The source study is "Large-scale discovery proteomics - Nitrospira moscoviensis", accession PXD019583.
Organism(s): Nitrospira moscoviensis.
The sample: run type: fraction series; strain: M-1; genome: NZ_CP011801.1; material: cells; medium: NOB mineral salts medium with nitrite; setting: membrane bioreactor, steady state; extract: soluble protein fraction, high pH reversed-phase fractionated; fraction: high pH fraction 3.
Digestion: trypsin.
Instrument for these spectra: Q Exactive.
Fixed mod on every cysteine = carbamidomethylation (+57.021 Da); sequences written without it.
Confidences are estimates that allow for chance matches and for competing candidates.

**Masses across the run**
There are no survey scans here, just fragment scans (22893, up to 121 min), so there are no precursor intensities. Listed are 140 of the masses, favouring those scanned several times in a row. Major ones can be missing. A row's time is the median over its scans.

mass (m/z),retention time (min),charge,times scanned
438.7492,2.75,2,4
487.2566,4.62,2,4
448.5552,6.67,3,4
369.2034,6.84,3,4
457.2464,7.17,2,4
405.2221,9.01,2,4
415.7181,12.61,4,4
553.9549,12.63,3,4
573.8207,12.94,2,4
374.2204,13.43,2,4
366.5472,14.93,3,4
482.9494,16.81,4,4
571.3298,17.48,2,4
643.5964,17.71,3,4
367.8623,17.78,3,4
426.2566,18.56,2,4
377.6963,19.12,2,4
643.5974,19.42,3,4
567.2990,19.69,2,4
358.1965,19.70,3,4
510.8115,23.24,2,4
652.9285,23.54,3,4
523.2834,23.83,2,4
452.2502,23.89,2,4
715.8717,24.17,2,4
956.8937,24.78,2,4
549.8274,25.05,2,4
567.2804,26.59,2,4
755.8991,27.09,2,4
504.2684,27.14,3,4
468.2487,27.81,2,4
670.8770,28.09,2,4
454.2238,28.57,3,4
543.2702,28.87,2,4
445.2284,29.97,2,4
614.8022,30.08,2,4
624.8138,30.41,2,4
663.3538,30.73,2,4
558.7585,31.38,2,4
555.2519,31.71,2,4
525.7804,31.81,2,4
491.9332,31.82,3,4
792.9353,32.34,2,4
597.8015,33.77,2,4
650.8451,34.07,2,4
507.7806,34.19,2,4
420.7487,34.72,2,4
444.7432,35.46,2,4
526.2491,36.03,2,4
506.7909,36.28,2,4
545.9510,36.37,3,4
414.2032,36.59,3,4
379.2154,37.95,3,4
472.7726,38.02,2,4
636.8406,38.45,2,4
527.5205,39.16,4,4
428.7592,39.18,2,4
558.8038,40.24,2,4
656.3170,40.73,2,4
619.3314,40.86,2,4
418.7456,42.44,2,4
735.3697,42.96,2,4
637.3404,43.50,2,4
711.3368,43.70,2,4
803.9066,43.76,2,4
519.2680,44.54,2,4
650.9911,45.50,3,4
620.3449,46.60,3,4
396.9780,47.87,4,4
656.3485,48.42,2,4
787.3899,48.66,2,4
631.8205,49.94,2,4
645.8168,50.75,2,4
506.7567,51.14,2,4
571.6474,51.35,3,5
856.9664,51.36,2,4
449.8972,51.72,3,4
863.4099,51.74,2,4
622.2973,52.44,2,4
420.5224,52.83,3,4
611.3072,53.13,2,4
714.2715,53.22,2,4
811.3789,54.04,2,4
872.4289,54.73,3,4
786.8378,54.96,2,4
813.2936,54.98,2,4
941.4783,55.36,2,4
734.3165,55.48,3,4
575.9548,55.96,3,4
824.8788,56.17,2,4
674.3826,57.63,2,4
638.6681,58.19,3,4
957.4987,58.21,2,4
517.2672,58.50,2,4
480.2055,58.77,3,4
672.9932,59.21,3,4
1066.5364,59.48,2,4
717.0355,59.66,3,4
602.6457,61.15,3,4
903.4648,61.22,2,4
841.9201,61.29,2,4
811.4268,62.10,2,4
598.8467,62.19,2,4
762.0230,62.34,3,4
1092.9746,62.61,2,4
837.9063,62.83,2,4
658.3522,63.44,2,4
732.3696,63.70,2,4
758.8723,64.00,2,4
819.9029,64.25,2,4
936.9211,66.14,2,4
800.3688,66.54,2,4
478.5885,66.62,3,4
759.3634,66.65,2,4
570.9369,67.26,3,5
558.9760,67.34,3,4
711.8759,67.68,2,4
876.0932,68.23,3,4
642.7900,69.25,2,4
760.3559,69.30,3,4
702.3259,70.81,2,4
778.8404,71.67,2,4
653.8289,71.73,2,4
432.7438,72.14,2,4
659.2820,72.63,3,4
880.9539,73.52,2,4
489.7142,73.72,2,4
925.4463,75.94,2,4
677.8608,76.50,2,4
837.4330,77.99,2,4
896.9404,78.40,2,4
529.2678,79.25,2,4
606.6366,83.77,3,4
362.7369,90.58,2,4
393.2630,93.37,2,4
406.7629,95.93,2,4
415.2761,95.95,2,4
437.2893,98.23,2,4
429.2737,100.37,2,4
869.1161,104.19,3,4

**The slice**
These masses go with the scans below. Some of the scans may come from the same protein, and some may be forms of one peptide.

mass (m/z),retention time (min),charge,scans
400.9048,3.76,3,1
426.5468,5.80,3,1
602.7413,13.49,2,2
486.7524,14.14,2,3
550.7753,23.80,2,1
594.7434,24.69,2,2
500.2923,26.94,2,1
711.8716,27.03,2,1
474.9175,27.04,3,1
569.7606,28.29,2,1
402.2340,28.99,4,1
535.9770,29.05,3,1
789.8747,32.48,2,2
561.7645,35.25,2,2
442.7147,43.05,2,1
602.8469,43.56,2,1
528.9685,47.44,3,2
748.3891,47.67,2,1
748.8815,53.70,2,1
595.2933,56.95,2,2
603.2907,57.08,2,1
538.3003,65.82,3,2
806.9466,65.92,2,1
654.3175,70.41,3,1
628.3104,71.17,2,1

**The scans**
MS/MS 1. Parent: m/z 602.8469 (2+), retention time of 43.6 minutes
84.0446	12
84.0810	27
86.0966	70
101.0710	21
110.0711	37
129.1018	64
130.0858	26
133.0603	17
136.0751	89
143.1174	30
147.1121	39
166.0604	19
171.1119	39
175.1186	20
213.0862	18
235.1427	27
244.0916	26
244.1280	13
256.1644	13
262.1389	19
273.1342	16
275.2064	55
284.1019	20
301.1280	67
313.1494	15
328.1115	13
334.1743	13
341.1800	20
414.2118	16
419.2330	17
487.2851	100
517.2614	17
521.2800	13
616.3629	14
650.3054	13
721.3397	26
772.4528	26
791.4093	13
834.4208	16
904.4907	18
Annotated peaks:
84.04 imm(E-H2O)
84.08 imm(K-NH3)
86.10 imm(L/I)
101.07 imm(Q)
129.10 y1-H2O
130.09 y1-NH3
136.08 imm(Y)
143.12 a2
147.11 y1
171.11 b2
334.17 b3
521.28 b9-NH3^2+
616.36 y5
772.45 y6
Proposed peptide: VAYVK(+27.99)VQEIK (0.90)

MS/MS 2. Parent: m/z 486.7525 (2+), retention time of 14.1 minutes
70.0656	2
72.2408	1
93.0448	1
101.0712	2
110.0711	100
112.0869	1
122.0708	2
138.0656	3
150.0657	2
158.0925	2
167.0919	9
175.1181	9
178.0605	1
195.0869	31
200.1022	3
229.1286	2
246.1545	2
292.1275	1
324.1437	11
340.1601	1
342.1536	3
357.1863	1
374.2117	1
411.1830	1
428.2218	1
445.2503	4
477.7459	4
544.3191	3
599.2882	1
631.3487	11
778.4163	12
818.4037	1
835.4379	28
Annotated peaks:
101.07 imm(Q)
110.07 imm(H)
112.09 imm(R-NH3)
158.09 y1-NH3
167.09 a2
175.12 y1
195.09 b2
200.10 int(AQ)
229.13 y2-NH3
246.15 y2
292.13 int(GFS)
324.14 b3-H2O
342.15 b3
357.19 y3-NH3
374.21 y3
428.22 y4-NH3
445.25 y4
477.75 precursor-H2O^2+
544.32 y5
599.29 b6
631.35 y6
778.42 y7
818.40 y8-NH3
835.44 y8
Proposed peptide: HGFSVAQAR (0.99)

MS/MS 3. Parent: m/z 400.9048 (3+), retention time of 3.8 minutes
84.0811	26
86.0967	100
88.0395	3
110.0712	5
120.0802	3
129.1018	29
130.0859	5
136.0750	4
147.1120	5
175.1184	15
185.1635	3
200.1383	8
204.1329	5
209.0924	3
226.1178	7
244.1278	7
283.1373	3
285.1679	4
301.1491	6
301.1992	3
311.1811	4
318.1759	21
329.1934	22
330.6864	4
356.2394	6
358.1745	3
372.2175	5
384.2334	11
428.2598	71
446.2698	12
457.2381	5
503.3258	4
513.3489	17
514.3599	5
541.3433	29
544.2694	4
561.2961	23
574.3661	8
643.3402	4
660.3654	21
Annotated peaks:
84.08 imm(K-NH3)
86.10 imm(L/I)
88.04 imm(D)
129.10 y1-H2O
130.09 y1-NH3
147.11 y1
204.13 y2
244.13 int(DK)
301.15 y3-NH3
301.20 a3
311.18 b3-H2O
318.18 y3
329.19 b3
330.69 y6^2+
428.26 b4
446.27 y4
457.24 int(VDKN)
513.35 a5
541.34 b5
544.27 y5-NH3
561.30 y5
643.34 y6-NH3
660.37 y6
Proposed peptide: RATVIVDKNGK (0.99)

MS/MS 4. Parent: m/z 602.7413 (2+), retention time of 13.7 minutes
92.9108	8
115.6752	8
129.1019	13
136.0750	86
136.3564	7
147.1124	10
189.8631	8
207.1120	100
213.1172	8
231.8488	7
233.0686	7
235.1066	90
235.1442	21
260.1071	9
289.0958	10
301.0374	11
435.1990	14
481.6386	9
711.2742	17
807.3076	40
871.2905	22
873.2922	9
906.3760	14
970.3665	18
Annotated peaks:
129.10 y1-H2O
136.08 imm(Y)
147.11 y1
207.11 a2
235.11 b2
260.11 int(VC)
289.10 int(CQ)
435.20 y3
711.27 y5
807.31 y6-CH4SO
906.38 y7-CH4SO
970.37 y7
Proposed peptide: AYVCEM(+15.99)CQK (0.99)

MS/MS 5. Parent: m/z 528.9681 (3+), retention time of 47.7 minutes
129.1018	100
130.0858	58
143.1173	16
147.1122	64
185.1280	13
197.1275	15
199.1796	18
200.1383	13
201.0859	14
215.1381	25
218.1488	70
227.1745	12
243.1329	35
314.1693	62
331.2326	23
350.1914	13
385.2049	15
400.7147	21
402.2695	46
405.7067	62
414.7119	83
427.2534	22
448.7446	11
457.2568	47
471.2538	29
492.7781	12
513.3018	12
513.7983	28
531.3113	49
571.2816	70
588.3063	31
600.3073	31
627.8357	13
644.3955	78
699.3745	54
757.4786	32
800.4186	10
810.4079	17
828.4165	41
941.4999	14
Annotated peaks:
129.10 y1-H2O
130.09 y1-NH3
143.12 a2
147.11 y1
185.13 int(AL)
199.18 int(IL-CO)
200.14 y2-H2O
201.09 int(EA)
215.14 int(EI-CO)
218.15 y2
227.17 int(IL)
243.13 int(EI)
314.17 int(LEA)
331.23 y3
350.19 b6^2+
385.20 int(EALA)
402.27 y4
405.71 b7-H2O^2+
414.71 b7^2+
427.25 int(ILEA)
471.25 b8^2+
513.30 y5-H2O
531.31 y5
571.28 b5
627.84 b11^2+
644.40 y6
699.37 b6
757.48 y7
800.42 a7
810.41 b7-H2O
828.42 b7
941.50 b8
Proposed peptide: VAREDKEILEALAK (0.99)

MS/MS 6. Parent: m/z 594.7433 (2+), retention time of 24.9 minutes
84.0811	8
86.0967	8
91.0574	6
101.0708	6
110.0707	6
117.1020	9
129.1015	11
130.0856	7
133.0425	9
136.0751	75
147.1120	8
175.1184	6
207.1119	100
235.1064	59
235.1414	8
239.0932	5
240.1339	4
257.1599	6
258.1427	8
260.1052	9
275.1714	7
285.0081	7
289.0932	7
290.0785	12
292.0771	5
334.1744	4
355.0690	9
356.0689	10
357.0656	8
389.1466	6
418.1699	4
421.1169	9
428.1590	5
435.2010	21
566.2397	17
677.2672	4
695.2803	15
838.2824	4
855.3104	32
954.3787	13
Against scan 4, the neutral mass is about 16.00 Da lighter. Shared peaks include that scan's b2, y1 and y3. Shifted by that mass: scan 4's y5 to 695.28, y7 to 954.38.
Annotated peaks:
84.08 imm(K-NH3)
101.07 imm(Q)
129.10 y1-H2O
130.09 y1-NH3
133.04 imm(C(cam))
136.08 imm(Y)
147.11 y1
207.11 a2
235.11 b2
257.16 y2-H2O
258.14 y2-NH3
260.11 int(VC)
275.17 y2
289.09 int(CQ)
290.08 int(CE)
292.08 int(MC)
334.17 b3
389.15 int(VCE)
418.17 y3-NH3
421.12 int(CEM)
428.16 y6^2+
435.20 y3
566.24 y4
677.27 y5-H2O
695.28 y5
838.28 y6-NH3
855.31 y6
954.38 y7
Proposed peptide: AYVCEMCQK (0.99)

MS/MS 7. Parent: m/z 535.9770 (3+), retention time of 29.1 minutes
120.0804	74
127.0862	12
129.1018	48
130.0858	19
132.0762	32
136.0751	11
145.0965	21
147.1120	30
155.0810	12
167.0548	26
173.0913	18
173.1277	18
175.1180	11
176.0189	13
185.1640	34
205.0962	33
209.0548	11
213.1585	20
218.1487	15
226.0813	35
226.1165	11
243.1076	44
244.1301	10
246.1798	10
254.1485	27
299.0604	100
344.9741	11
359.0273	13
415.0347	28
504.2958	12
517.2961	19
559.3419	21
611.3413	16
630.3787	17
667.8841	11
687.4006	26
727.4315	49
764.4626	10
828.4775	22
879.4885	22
Annotated peaks:
129.10 y1-H2O
130.09 y1-NH3
136.08 imm(Y)
145.10 a2
147.11 y1
155.08 b2-H2O
173.09 b2
246.18 y2
254.15 b3-H2O
504.30 y9^2+
611.34 y11^2+
667.88 y12^2+
727.43 b7
764.46 y7
879.49 y8
Proposed peptide: ATVIVDKN(+0.98)GKVAYVK (0.98)

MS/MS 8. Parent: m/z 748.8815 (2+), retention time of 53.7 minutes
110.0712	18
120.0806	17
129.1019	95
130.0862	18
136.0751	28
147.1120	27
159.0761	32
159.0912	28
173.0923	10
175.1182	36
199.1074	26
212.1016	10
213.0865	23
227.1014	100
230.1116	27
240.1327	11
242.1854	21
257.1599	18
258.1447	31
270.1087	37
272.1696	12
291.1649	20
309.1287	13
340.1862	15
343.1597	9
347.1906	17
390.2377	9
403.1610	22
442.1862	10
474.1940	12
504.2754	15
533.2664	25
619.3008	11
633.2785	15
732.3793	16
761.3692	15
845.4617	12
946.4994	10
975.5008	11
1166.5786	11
Annotated peaks:
129.10 y1-H2O
130.09 y1-NH3
136.08 imm(Y)
147.11 y1
159.08 b2
212.10 b3-H2O
230.11 b3
291.16 y3
343.16 int(IN(+0.98)N)
390.24 y4
504.28 y5
619.30 y6
732.38 y7
845.46 y8
946.50 y9
Proposed peptide: TGATGYTIIN(+0.98)NVSGK (0.95) or TGATGYTIINN(+0.98)VSGK (0.05)

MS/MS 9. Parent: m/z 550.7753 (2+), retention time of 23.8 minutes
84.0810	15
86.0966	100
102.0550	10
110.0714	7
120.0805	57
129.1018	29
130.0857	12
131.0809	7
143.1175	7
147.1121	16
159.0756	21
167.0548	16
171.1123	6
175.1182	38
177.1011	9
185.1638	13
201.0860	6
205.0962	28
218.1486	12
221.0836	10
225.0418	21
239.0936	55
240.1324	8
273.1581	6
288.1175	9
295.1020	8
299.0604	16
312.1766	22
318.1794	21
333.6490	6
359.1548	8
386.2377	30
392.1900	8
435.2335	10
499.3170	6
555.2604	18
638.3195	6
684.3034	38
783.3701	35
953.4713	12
Annotated peaks:
86.10 imm(L/I)
102.06 imm(E)
110.07 imm(H)
120.08 imm(F)
143.12 int(GL-CO)
171.11 int(GL)
175.12 y1
177.10 a2
205.10 b2
312.18 y2
318.18 b3
333.65 y5-H2O^2+
392.19 y6^2+
555.26 y4
684.30 y5
783.37 y6
953.47 y8
Proposed peptide: FGLVENEHR (0.99)

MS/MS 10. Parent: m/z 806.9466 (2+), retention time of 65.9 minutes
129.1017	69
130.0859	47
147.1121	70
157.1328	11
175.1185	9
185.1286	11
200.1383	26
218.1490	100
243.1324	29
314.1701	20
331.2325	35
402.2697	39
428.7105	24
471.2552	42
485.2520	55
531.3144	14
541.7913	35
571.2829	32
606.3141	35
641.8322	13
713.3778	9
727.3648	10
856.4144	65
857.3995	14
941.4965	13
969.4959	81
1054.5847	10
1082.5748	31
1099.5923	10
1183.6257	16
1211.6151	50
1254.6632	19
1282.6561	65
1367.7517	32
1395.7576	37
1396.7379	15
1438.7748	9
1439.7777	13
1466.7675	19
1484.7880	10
Against scan 5, this peptide measures about 28.00 Da heavier. Shared peaks include that scan's b5, y1, y2, y3, y4 and y5. Shifted by that mass, divided by the ion's charge: that scan's b6 to 727.36, b7 to 856.41, b7^2+ to 428.71, b8 to 969.50, b8^2+ to 485.25.
Annotated peaks:
129.10 y1-H2O
130.09 y1-NH3
147.11 y1
157.13 int(AL-CO)
185.13 int(AL)
200.14 y2-H2O
218.15 y2
243.13 int(EI)
314.17 int(LEA)
331.23 y3
402.27 y4
428.71 b7^2+
485.25 b8^2+
531.31 y5
541.79 b9^2+
571.28 b5
606.31 b10^2+
641.83 b11^2+
713.38 y12-NH3^2+
727.36 b6
856.41 b7
941.50 a8
969.50 b8
1054.58 a9
1082.57 b9
1183.63 a10
1211.62 b10
1254.66 a11
1282.66 b11
1367.75 a12
1395.76 b12
1438.77 a13
1439.78 a13 isotope
1466.77 b13
Proposed peptide: VAREDK(+27.99)EILEALAK (0.90)

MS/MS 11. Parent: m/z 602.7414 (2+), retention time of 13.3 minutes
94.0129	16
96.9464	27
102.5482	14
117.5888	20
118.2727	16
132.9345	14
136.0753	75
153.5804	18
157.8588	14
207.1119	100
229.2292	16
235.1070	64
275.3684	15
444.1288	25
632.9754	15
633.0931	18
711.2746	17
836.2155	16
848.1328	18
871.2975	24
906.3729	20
Relative to scan 6, the neutral mass is about 16.00 Da heavier. Shared peaks include scan 6's b2. Moved by the same mass: that scan's y5 to 711.27, y6 to 871.30.
Annotated peaks:
136.08 imm(Y)
207.11 a2
235.11 b2
711.27 y5
871.30 y6
Proposed peptide: AYVCEM(+15.99)CQK (0.90)

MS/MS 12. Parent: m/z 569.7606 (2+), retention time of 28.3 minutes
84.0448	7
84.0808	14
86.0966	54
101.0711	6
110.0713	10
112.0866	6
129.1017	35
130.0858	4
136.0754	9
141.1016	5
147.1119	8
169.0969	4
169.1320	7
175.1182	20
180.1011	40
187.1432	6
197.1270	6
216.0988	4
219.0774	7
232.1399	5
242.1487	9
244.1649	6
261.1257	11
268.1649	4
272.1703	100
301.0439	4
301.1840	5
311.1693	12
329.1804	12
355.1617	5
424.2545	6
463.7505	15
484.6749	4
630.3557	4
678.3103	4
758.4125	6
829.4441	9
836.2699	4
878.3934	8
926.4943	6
Annotated peaks:
84.04 imm(E-H2O)
86.10 imm(L/I)
112.09 imm(R-NH3)
136.08 imm(Y)
175.12 y1
197.13 b2-CH4SO
219.08 int(M(+15.99)A)
261.13 b2
268.16 b3-CH4SO
272.17 y2
678.31 y6
878.39 y8
Proposed peptide: LM(+15.99)AEAGYDPR (0.90)

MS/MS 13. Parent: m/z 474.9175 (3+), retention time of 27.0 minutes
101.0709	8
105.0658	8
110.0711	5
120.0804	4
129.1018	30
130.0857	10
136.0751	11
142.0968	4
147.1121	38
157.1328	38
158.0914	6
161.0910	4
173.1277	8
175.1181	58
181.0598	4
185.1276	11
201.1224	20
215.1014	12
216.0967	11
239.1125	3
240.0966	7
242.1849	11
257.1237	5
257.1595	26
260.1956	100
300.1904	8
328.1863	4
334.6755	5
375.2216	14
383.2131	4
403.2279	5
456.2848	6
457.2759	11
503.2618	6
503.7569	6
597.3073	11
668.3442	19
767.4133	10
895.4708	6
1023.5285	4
Annotated peaks:
101.07 imm(Q)
110.07 imm(H)
157.13 a2
158.09 y1-NH3
175.12 y1
185.13 b2
334.68 y6^2+
403.23 y3
503.26 y9-H2O^2+
503.76 y9-NH3^2+
597.31 y5
668.34 y6
767.41 y7
895.47 y8
1023.53 y9
Proposed peptide: ALSQQQVAGHLDR (0.99)

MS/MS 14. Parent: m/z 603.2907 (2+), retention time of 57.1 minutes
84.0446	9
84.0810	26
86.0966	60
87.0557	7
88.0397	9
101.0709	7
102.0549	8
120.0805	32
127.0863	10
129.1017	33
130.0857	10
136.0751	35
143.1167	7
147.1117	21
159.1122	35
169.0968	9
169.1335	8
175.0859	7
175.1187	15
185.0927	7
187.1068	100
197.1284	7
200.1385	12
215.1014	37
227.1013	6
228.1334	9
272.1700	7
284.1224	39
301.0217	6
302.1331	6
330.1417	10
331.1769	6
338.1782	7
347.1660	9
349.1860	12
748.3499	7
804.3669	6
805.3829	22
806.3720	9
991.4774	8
Annotated peaks:
84.08 imm(K-NH3)
86.10 imm(L/I)
87.06 imm(N)
88.04 a1
129.10 y1-H2O
130.09 y1-NH3
147.11 y1
187.11 a2
200.14 int(IN-CO)
215.10 b2
228.13 int(IN)
284.12 b3-H2O
302.13 b3
331.18 y2-H2O
349.19 y2
748.35 y6
805.38 y7
991.48 y9
Proposed peptide: DVSVGGINDW(+15.99)K (0.75) or something else (0.25)

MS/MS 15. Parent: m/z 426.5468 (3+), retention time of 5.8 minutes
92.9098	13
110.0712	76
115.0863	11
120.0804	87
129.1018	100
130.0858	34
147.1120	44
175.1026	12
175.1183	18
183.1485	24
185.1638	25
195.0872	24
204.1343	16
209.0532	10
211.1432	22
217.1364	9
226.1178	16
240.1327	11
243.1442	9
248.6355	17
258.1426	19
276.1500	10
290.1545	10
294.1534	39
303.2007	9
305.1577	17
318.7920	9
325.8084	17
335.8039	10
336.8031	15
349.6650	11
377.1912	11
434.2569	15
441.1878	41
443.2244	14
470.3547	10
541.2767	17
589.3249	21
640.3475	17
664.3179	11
Annotated peaks:
110.07 imm(H)
120.08 imm(F)
129.10 y1-H2O
130.09 y1-NH3
147.11 y1
195.09 b2
243.14 int(NK)
258.14 y2-H2O
276.15 y2
294.15 b3
377.19 b4-CH4SO
441.19 b4
443.22 int(ANKE)
589.32 y5
Proposed peptide: HGVM(+15.99)FTANKEK (0.99)

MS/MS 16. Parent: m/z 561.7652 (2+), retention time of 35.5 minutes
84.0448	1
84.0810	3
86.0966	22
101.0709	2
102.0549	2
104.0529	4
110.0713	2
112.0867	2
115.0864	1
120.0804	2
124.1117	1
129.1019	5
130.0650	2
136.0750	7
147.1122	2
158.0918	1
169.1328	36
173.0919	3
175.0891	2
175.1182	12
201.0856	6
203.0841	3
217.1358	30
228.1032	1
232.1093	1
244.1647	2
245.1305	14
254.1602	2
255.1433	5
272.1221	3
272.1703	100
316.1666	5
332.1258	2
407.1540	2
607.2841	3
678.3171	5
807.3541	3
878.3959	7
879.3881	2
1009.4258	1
Compared with scan 12, this peptide measures about 15.99 Da lighter. Shared peaks include that scan's y1, y2, y6 and y8. Moved by the same mass: scan 12's b2 to 245.13.
Annotated peaks:
84.04 imm(E-H2O)
86.10 imm(L/I)
102.05 imm(E)
104.05 imm(M)
112.09 imm(R-NH3)
136.08 imm(Y)
158.09 y1-NH3
173.09 int(AE-CO)
175.09 int(MA-CO)
175.12 y1
201.09 int(AE)
203.08 int(MA)
217.14 a2
245.13 b2
254.16 y2-H2O
255.14 y2-NH3
272.12 int(AEA)
272.17 y2
316.17 b3
332.13 int(MAE)
407.15 int(AGYD)
607.28 y5
678.32 y6
807.35 y7
878.40 y8
Proposed peptide: LMAEAGYDPR (0.99)

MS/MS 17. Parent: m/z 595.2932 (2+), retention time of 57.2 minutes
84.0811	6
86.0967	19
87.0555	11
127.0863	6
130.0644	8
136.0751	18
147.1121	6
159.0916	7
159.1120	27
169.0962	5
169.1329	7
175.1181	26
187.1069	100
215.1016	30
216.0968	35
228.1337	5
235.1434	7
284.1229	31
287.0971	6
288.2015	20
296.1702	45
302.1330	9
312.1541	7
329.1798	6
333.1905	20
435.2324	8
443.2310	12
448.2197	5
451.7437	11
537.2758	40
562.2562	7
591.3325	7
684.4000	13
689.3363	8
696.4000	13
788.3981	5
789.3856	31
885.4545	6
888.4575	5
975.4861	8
Annotated peaks:
84.08 imm(K-NH3)
86.10 imm(L/I)
87.06 imm(N)
147.11 y1
159.09 imm(W)
187.11 a2
215.10 b2
228.13 int(IN)
284.12 b3-H2O
302.13 b3
333.19 y2
448.22 y3
562.26 y4
789.39 y7
888.46 y8
975.49 y9
Proposed peptide: DVSVGGINDWK (0.99)

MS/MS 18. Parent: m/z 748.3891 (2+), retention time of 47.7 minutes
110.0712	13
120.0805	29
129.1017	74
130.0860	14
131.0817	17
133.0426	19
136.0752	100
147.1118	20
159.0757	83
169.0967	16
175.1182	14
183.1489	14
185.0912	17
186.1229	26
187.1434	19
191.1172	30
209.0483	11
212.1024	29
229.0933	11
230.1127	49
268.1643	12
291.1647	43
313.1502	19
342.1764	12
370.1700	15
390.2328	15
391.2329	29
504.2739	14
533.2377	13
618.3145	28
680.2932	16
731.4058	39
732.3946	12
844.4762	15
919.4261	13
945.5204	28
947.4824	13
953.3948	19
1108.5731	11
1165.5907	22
Compared with scan 8, the neutral mass is about 0.98 Da lighter. Recurring here: that scan's b2, b3, y1, y3, y4 and y5. Shifted by that mass: scan 8's y6 to 618.31, y7 to 731.41, y8 to 844.48, y9 to 945.52.
Annotated peaks:
129.10 y1-H2O
130.09 y1-NH3
131.08 a2
136.08 imm(Y)
147.11 y1
159.08 b2
186.12 y2-H2O
212.10 b3-H2O
229.09 int(NN)
230.11 b3
291.16 y3
313.15 b4-H2O
342.18 int(INN)
370.17 b5-H2O
390.23 y4
504.27 y5
533.24 b6-H2O
618.31 y6
731.41 y7
844.48 y8
945.52 y9
Proposed peptide: TGATGYTIINNVSGK (0.99)

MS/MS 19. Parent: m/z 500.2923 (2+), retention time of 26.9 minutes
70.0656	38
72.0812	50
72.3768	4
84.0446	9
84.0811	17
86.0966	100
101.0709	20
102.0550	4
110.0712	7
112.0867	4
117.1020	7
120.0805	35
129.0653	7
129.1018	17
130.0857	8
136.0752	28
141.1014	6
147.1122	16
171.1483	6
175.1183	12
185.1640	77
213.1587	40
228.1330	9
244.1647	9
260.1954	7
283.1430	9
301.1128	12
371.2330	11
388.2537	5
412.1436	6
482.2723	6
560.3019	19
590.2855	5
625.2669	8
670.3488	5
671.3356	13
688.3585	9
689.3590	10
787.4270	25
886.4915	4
Annotated peaks:
72.08 imm(V)
84.04 imm(Q-NH3)
84.08 imm(K-NH3)
86.10 imm(L/I)
101.07 imm(Q)
129.10 y1-H2O
130.09 y1-NH3
147.11 y1
185.16 a2
213.16 b2
228.13 int(VQ)
260.20 y2
301.11 int(QGD)
388.25 y3
560.30 y5
670.35 y6-H2O
671.34 y6-NH3
688.36 y6
787.43 y7
886.49 y8
Proposed peptide: IVVQGDQLK (0.99)

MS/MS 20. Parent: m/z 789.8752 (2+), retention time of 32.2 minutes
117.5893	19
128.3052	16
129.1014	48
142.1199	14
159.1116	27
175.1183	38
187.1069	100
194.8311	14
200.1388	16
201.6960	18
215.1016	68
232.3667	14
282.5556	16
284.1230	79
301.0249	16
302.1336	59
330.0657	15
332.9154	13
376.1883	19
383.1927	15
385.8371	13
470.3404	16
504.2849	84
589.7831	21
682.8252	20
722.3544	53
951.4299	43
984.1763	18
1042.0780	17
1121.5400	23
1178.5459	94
Against scan 17, this peptide measures about 389.16 Da heavier. The peaks in common include scan 17's b2 and b3. Moved by the same mass: that scan's y2 to 722.35 (y5 here), y4 to 951.43 (y7 here), y7 to 1178.55 (y10 here).
Annotated peaks:
175.12 y1
187.11 a2
215.10 b2
284.12 b3-H2O
302.13 b3
376.19 y3
383.19 b4-H2O
504.28 y4
589.78 y10^2+
682.83 y12^2+
722.35 y5
951.43 y7
1121.54 y9
1178.55 y10
Proposed peptide: DVSVGGINDW(+31.99)KNSR (0.90)

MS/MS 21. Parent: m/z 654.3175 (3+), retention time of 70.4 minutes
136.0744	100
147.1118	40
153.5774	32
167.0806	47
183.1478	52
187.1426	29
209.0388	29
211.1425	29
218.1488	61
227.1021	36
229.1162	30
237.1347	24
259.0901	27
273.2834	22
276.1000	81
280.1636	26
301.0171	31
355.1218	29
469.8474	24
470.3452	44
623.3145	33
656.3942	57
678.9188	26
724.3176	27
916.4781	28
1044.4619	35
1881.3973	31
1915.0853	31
Annotated peaks:
136.07 imm(Y)
147.11 y1
218.15 y2
237.13 b2
623.31 b6
656.39 y6
916.48 y8
1044.46 b9
Proposed peptide: HVEGLSYEEMEPILDAK with an M+1 precursor (0.90)

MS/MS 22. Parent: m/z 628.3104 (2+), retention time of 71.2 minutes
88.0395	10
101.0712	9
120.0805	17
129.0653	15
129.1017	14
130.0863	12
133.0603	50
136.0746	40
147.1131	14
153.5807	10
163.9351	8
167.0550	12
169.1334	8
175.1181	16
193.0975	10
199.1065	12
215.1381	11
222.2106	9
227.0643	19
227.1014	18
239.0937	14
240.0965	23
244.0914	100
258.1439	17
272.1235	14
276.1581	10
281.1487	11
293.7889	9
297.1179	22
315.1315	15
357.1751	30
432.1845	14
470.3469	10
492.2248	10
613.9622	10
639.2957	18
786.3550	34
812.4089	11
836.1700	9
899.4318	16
Annotated peaks:
88.04 a1
101.07 imm(Q)
120.08 imm(F)
129.10 y1-H2O
130.09 y1-NH3
147.11 y1
227.06 b2-NH3
244.09 b2
258.14 y2-H2O
276.16 y2
357.18 b3
492.22 y4
639.30 y5
786.36 y6
Proposed peptide: DQLIFFSEEK (0.99)

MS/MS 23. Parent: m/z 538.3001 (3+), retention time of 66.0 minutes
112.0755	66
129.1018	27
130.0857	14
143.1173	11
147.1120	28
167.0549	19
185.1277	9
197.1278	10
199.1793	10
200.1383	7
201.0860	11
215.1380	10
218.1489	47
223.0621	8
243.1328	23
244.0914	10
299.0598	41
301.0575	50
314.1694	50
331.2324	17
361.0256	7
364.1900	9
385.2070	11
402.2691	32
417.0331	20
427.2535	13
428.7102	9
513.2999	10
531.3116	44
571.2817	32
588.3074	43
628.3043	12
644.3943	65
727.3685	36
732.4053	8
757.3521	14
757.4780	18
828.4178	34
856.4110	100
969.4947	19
Same neutral mass as scan 10, in a different charge state and at about the same time. Recurring here: scan 10's b7, b7^2+, b8, y1, y2, y3, y4 and y5.
Annotated peaks:
129.10 y1-H2O
130.09 y1-NH3
143.12 a2
147.11 y1
185.13 int(AL)
200.14 y2-H2O
201.09 int(EA)
215.14 int(EI-CO)
218.15 y2
243.13 int(EI)
314.17 int(LEA)
331.23 y3
364.19 b6^2+
385.21 int(EALA)
402.27 y4
427.25 int(ILEA)
428.71 b7^2+
513.30 y5-H2O
531.31 y5
571.28 b5
644.39 y6
727.37 b6
757.48 y7
828.42 a7
856.41 b7
969.49 b8
Proposed peptide: VAREDK(+27.99)EILEALAK (0.90)

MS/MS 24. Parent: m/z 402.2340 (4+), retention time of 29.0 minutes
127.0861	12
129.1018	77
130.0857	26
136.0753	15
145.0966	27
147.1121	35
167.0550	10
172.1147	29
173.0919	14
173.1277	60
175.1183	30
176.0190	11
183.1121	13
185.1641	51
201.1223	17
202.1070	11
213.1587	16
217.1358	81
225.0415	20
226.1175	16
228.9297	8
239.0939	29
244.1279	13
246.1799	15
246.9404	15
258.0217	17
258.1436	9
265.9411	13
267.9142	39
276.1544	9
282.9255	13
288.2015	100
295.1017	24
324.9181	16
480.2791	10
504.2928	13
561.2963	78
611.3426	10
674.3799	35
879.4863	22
The same neutral mass as scan 7, in a different charge state and at about the same time. Recurring here: that scan's b2, y1, y2, y8, y9^2+ and y11^2+.
Annotated peaks:
129.10 y1-H2O
130.09 y1-NH3
136.08 imm(Y)
145.10 a2
147.11 y1
173.09 b2
246.18 y2
480.28 y4
504.29 y9^2+
611.34 y11^2+
879.49 y8
Proposed peptide: ATVIVDKN(+0.98)GKVAYVK (0.95)

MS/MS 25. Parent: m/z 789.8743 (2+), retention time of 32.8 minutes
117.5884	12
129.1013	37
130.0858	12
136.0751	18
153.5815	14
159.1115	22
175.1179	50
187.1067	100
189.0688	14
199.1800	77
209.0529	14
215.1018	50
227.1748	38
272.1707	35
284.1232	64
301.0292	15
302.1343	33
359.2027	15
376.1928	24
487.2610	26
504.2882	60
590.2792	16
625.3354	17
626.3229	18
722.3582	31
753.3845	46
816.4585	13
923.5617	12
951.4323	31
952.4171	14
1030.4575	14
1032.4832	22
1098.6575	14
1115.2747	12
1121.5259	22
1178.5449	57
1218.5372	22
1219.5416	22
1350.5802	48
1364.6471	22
Same precursor as scan 20. The peaks in common include that scan's b3, y1, y3, y4, y5, y7, y9 and y10.
Annotated peaks:
175.12 y1
187.11 a2
215.10 b2
284.12 b3-H2O
302.13 b3
376.19 y3
487.26 y4-NH3
504.29 y4
722.36 y5
951.43 y7
1121.53 y9
1178.54 y10
1364.65 y12
Proposed peptide: DVSVGGINDW(+31.99)KNSR (0.90)

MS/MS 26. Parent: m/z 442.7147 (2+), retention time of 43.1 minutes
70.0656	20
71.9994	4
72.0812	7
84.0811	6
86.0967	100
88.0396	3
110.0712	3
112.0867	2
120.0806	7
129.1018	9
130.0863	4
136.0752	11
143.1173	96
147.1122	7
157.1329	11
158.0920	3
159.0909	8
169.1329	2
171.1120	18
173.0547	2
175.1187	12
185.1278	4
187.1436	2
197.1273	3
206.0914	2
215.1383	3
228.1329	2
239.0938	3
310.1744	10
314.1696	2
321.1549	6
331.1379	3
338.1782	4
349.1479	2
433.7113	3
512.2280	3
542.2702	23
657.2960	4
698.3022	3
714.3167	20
Annotated peaks:
86.10 imm(L/I)
88.04 imm(D)
112.09 imm(R-NH3)
120.08 imm(F)
136.08 imm(Y)
143.12 a2
158.09 y1-NH3
171.11 b2
173.05 int(GD)
175.12 y1
228.13 b3
321.15 y2-NH3
338.18 y2
349.15 y6-NH3^2+
433.71 precursor-H2O^2+
542.27 y4
657.30 y5
714.32 y6
Proposed peptide: GLGDGFYR (0.99)

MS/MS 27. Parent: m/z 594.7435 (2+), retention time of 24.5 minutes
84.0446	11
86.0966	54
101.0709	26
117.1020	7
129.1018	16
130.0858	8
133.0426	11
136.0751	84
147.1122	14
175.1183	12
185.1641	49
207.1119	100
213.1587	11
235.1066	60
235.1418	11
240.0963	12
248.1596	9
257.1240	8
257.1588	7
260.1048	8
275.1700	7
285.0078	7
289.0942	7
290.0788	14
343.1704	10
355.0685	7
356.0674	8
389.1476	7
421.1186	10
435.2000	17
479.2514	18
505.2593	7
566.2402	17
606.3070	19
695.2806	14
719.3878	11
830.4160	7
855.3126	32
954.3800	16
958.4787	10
Same precursor as scan 6 and at about the same time. Recurring here: that scan's b2, y1, y2, y3, y4, y5, y6 and y7.
Annotated peaks:
84.04 imm(E-H2O)
101.07 imm(Q)
129.10 y1-H2O
130.09 y1-NH3
133.04 imm(C(cam))
136.08 imm(Y)
147.11 y1
207.11 a2
235.11 b2
257.16 y2-H2O
260.10 int(VC)
275.17 y2
289.09 int(CQ)
290.08 int(CE)
389.15 int(VCE)
421.12 int(CEM)
435.20 y3
566.24 y4
695.28 y5
855.31 y6
954.38 y7
Proposed peptide: AYVCEMCQK (0.99)

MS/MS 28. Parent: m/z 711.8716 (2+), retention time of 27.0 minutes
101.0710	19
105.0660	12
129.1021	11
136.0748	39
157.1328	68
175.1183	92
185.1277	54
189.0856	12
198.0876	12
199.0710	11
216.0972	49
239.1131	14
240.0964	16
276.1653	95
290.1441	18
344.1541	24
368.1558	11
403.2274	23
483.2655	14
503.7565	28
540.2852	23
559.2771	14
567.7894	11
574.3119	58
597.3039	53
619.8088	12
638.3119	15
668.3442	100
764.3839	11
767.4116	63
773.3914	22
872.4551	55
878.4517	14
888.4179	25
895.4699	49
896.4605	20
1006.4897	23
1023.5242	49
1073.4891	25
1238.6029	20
The same neutral mass as scan 13, in a different charge state and at about the same time. Shared peaks include scan 13's b2, y1, y3, y5, y6, y7, y8 and y9.
Annotated peaks:
101.07 imm(Q)
157.13 a2
175.12 y1
185.13 b2
198.09 int(SQ-H2O)
216.10 int(SQ)
290.14 y2
344.15 int(SQQ)
403.23 y3
503.76 y9-NH3^2+
540.29 y4
567.79 y10-NH3^2+
597.30 y5
619.81 y11^2+
668.34 y6
767.41 y7
878.45 y8-NH3
895.47 y8
1006.49 y9-NH3
1023.52 y9
1238.60 y11
Proposed peptide: ALSQQQVAGHLDR (0.99)

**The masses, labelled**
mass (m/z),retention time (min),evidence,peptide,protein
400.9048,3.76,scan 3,RATVIVDKNGK,bcp2
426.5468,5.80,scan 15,HGVM(+15.99)FTANKEK,Putative octaheme cytochrome c (A0A0K2GA08)
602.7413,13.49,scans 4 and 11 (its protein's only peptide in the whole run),AYVCEM(+15.99)CQK,rpmB (rests on one peptide)
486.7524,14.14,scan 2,HGFSVAQAR,Putative octaheme cytochrome c (A0A0K2GA08)
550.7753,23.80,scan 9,FGLVENEHR,yfdZ
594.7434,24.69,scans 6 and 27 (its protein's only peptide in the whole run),AYVCEMCQK,rpmB (rests on one peptide)
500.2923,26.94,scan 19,IVVQGDQLK,glnB
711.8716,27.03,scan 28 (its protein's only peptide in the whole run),ALSQQQVAGHLDR,rpoE (rests on one peptide)
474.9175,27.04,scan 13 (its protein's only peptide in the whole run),ALSQQQVAGHLDR,rpoE (rests on one peptide)
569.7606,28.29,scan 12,LM(+15.99)AEAGYDPR,"Putative Peptidase M48, Ste24p (A0A0K2GFH7)"
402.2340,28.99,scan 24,ATVIVDKN(+0.98)GKVAYVK,bcp2
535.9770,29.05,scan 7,ATVIVDKN(+0.98)GKVAYVK,bcp2
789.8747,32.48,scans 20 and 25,DVSVGGINDW(+31.99)KNSR,Putative octaheme cytochrome c (A0A0K2GA08)
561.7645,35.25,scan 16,LMAEAGYDPR,"Putative Peptidase M48, Ste24p (A0A0K2GFH7)"
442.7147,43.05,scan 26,GLGDGFYR,yfdZ
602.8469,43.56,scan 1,VAYVK(+27.99)VQEIK,bcp2
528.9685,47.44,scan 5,VAREDKEILEALAK,bcp2
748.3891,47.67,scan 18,TGATGYTIINNVSGK,glnB
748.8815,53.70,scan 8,TGATGYTIIN(+0.98)NVSGK (site uncertain),glnB
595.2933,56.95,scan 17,DVSVGGINDWK,Putative octaheme cytochrome c (A0A0K2GA08)
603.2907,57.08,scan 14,DVSVGGINDW(+15.99)K (uncertain),"Putative octaheme cytochrome c (A0A0K2GA08), if the peptide is right"
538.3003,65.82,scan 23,VAREDK(+27.99)EILEALAK,bcp2
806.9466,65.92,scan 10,VAREDK(+27.99)EILEALAK,bcp2
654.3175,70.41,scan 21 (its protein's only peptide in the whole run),HVEGLSYEEMEPILDAK with an M+1 precursor,rpoE (rests on one peptide)
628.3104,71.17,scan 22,DQLIFFSEEK,"Putative Peptidase M48, Ste24p (A0A0K2GFH7)"

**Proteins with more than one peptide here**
- Scans 1, 3, 5, 7, 10, 23 and 24: 4 peptides of Peroxiredoxin (bcp2, A0A0K2GIB3). These scans cover residues 120-154 of its 156 residues.
- Scans 2, 15, 17, 20 and 25: 4 peptides of Putative octaheme cytochrome c (NITMOv2_1281, A0A0K2GA08). These scans cover residues 76-89, 216-224 and 249-259 of its 474 residues. Scan 14 may belong here too.
- Scans 8, 18 and 19: 2 peptides of Nitrogen regulatory protein P-II (glnB, A0A0K2GFB2). These scans cover residues 14-22 and 31-45 of its 109 residues.
- Scans 9 and 26: 2 peptides of Putative aminotransferase, PLP-dependent (yfdZ, A0A0K2GIQ6). These scans cover residues 2-9 and 371-379 of its 398 residues.
- Scans 12, 16 and 22: 2 peptides of Putative Peptidase M48, Ste24p (NITMOv2_3322, A0A0K2GFH7). These scans cover residues 57-66 and 226-235 of its 316 residues.
- Scans 13, 21 and 28: 2 peptides of RNA polymerase sigma factor (rpoE, A0A0K2GA48). These scans cover residues 124-136 and 153-169 of its 200 residues.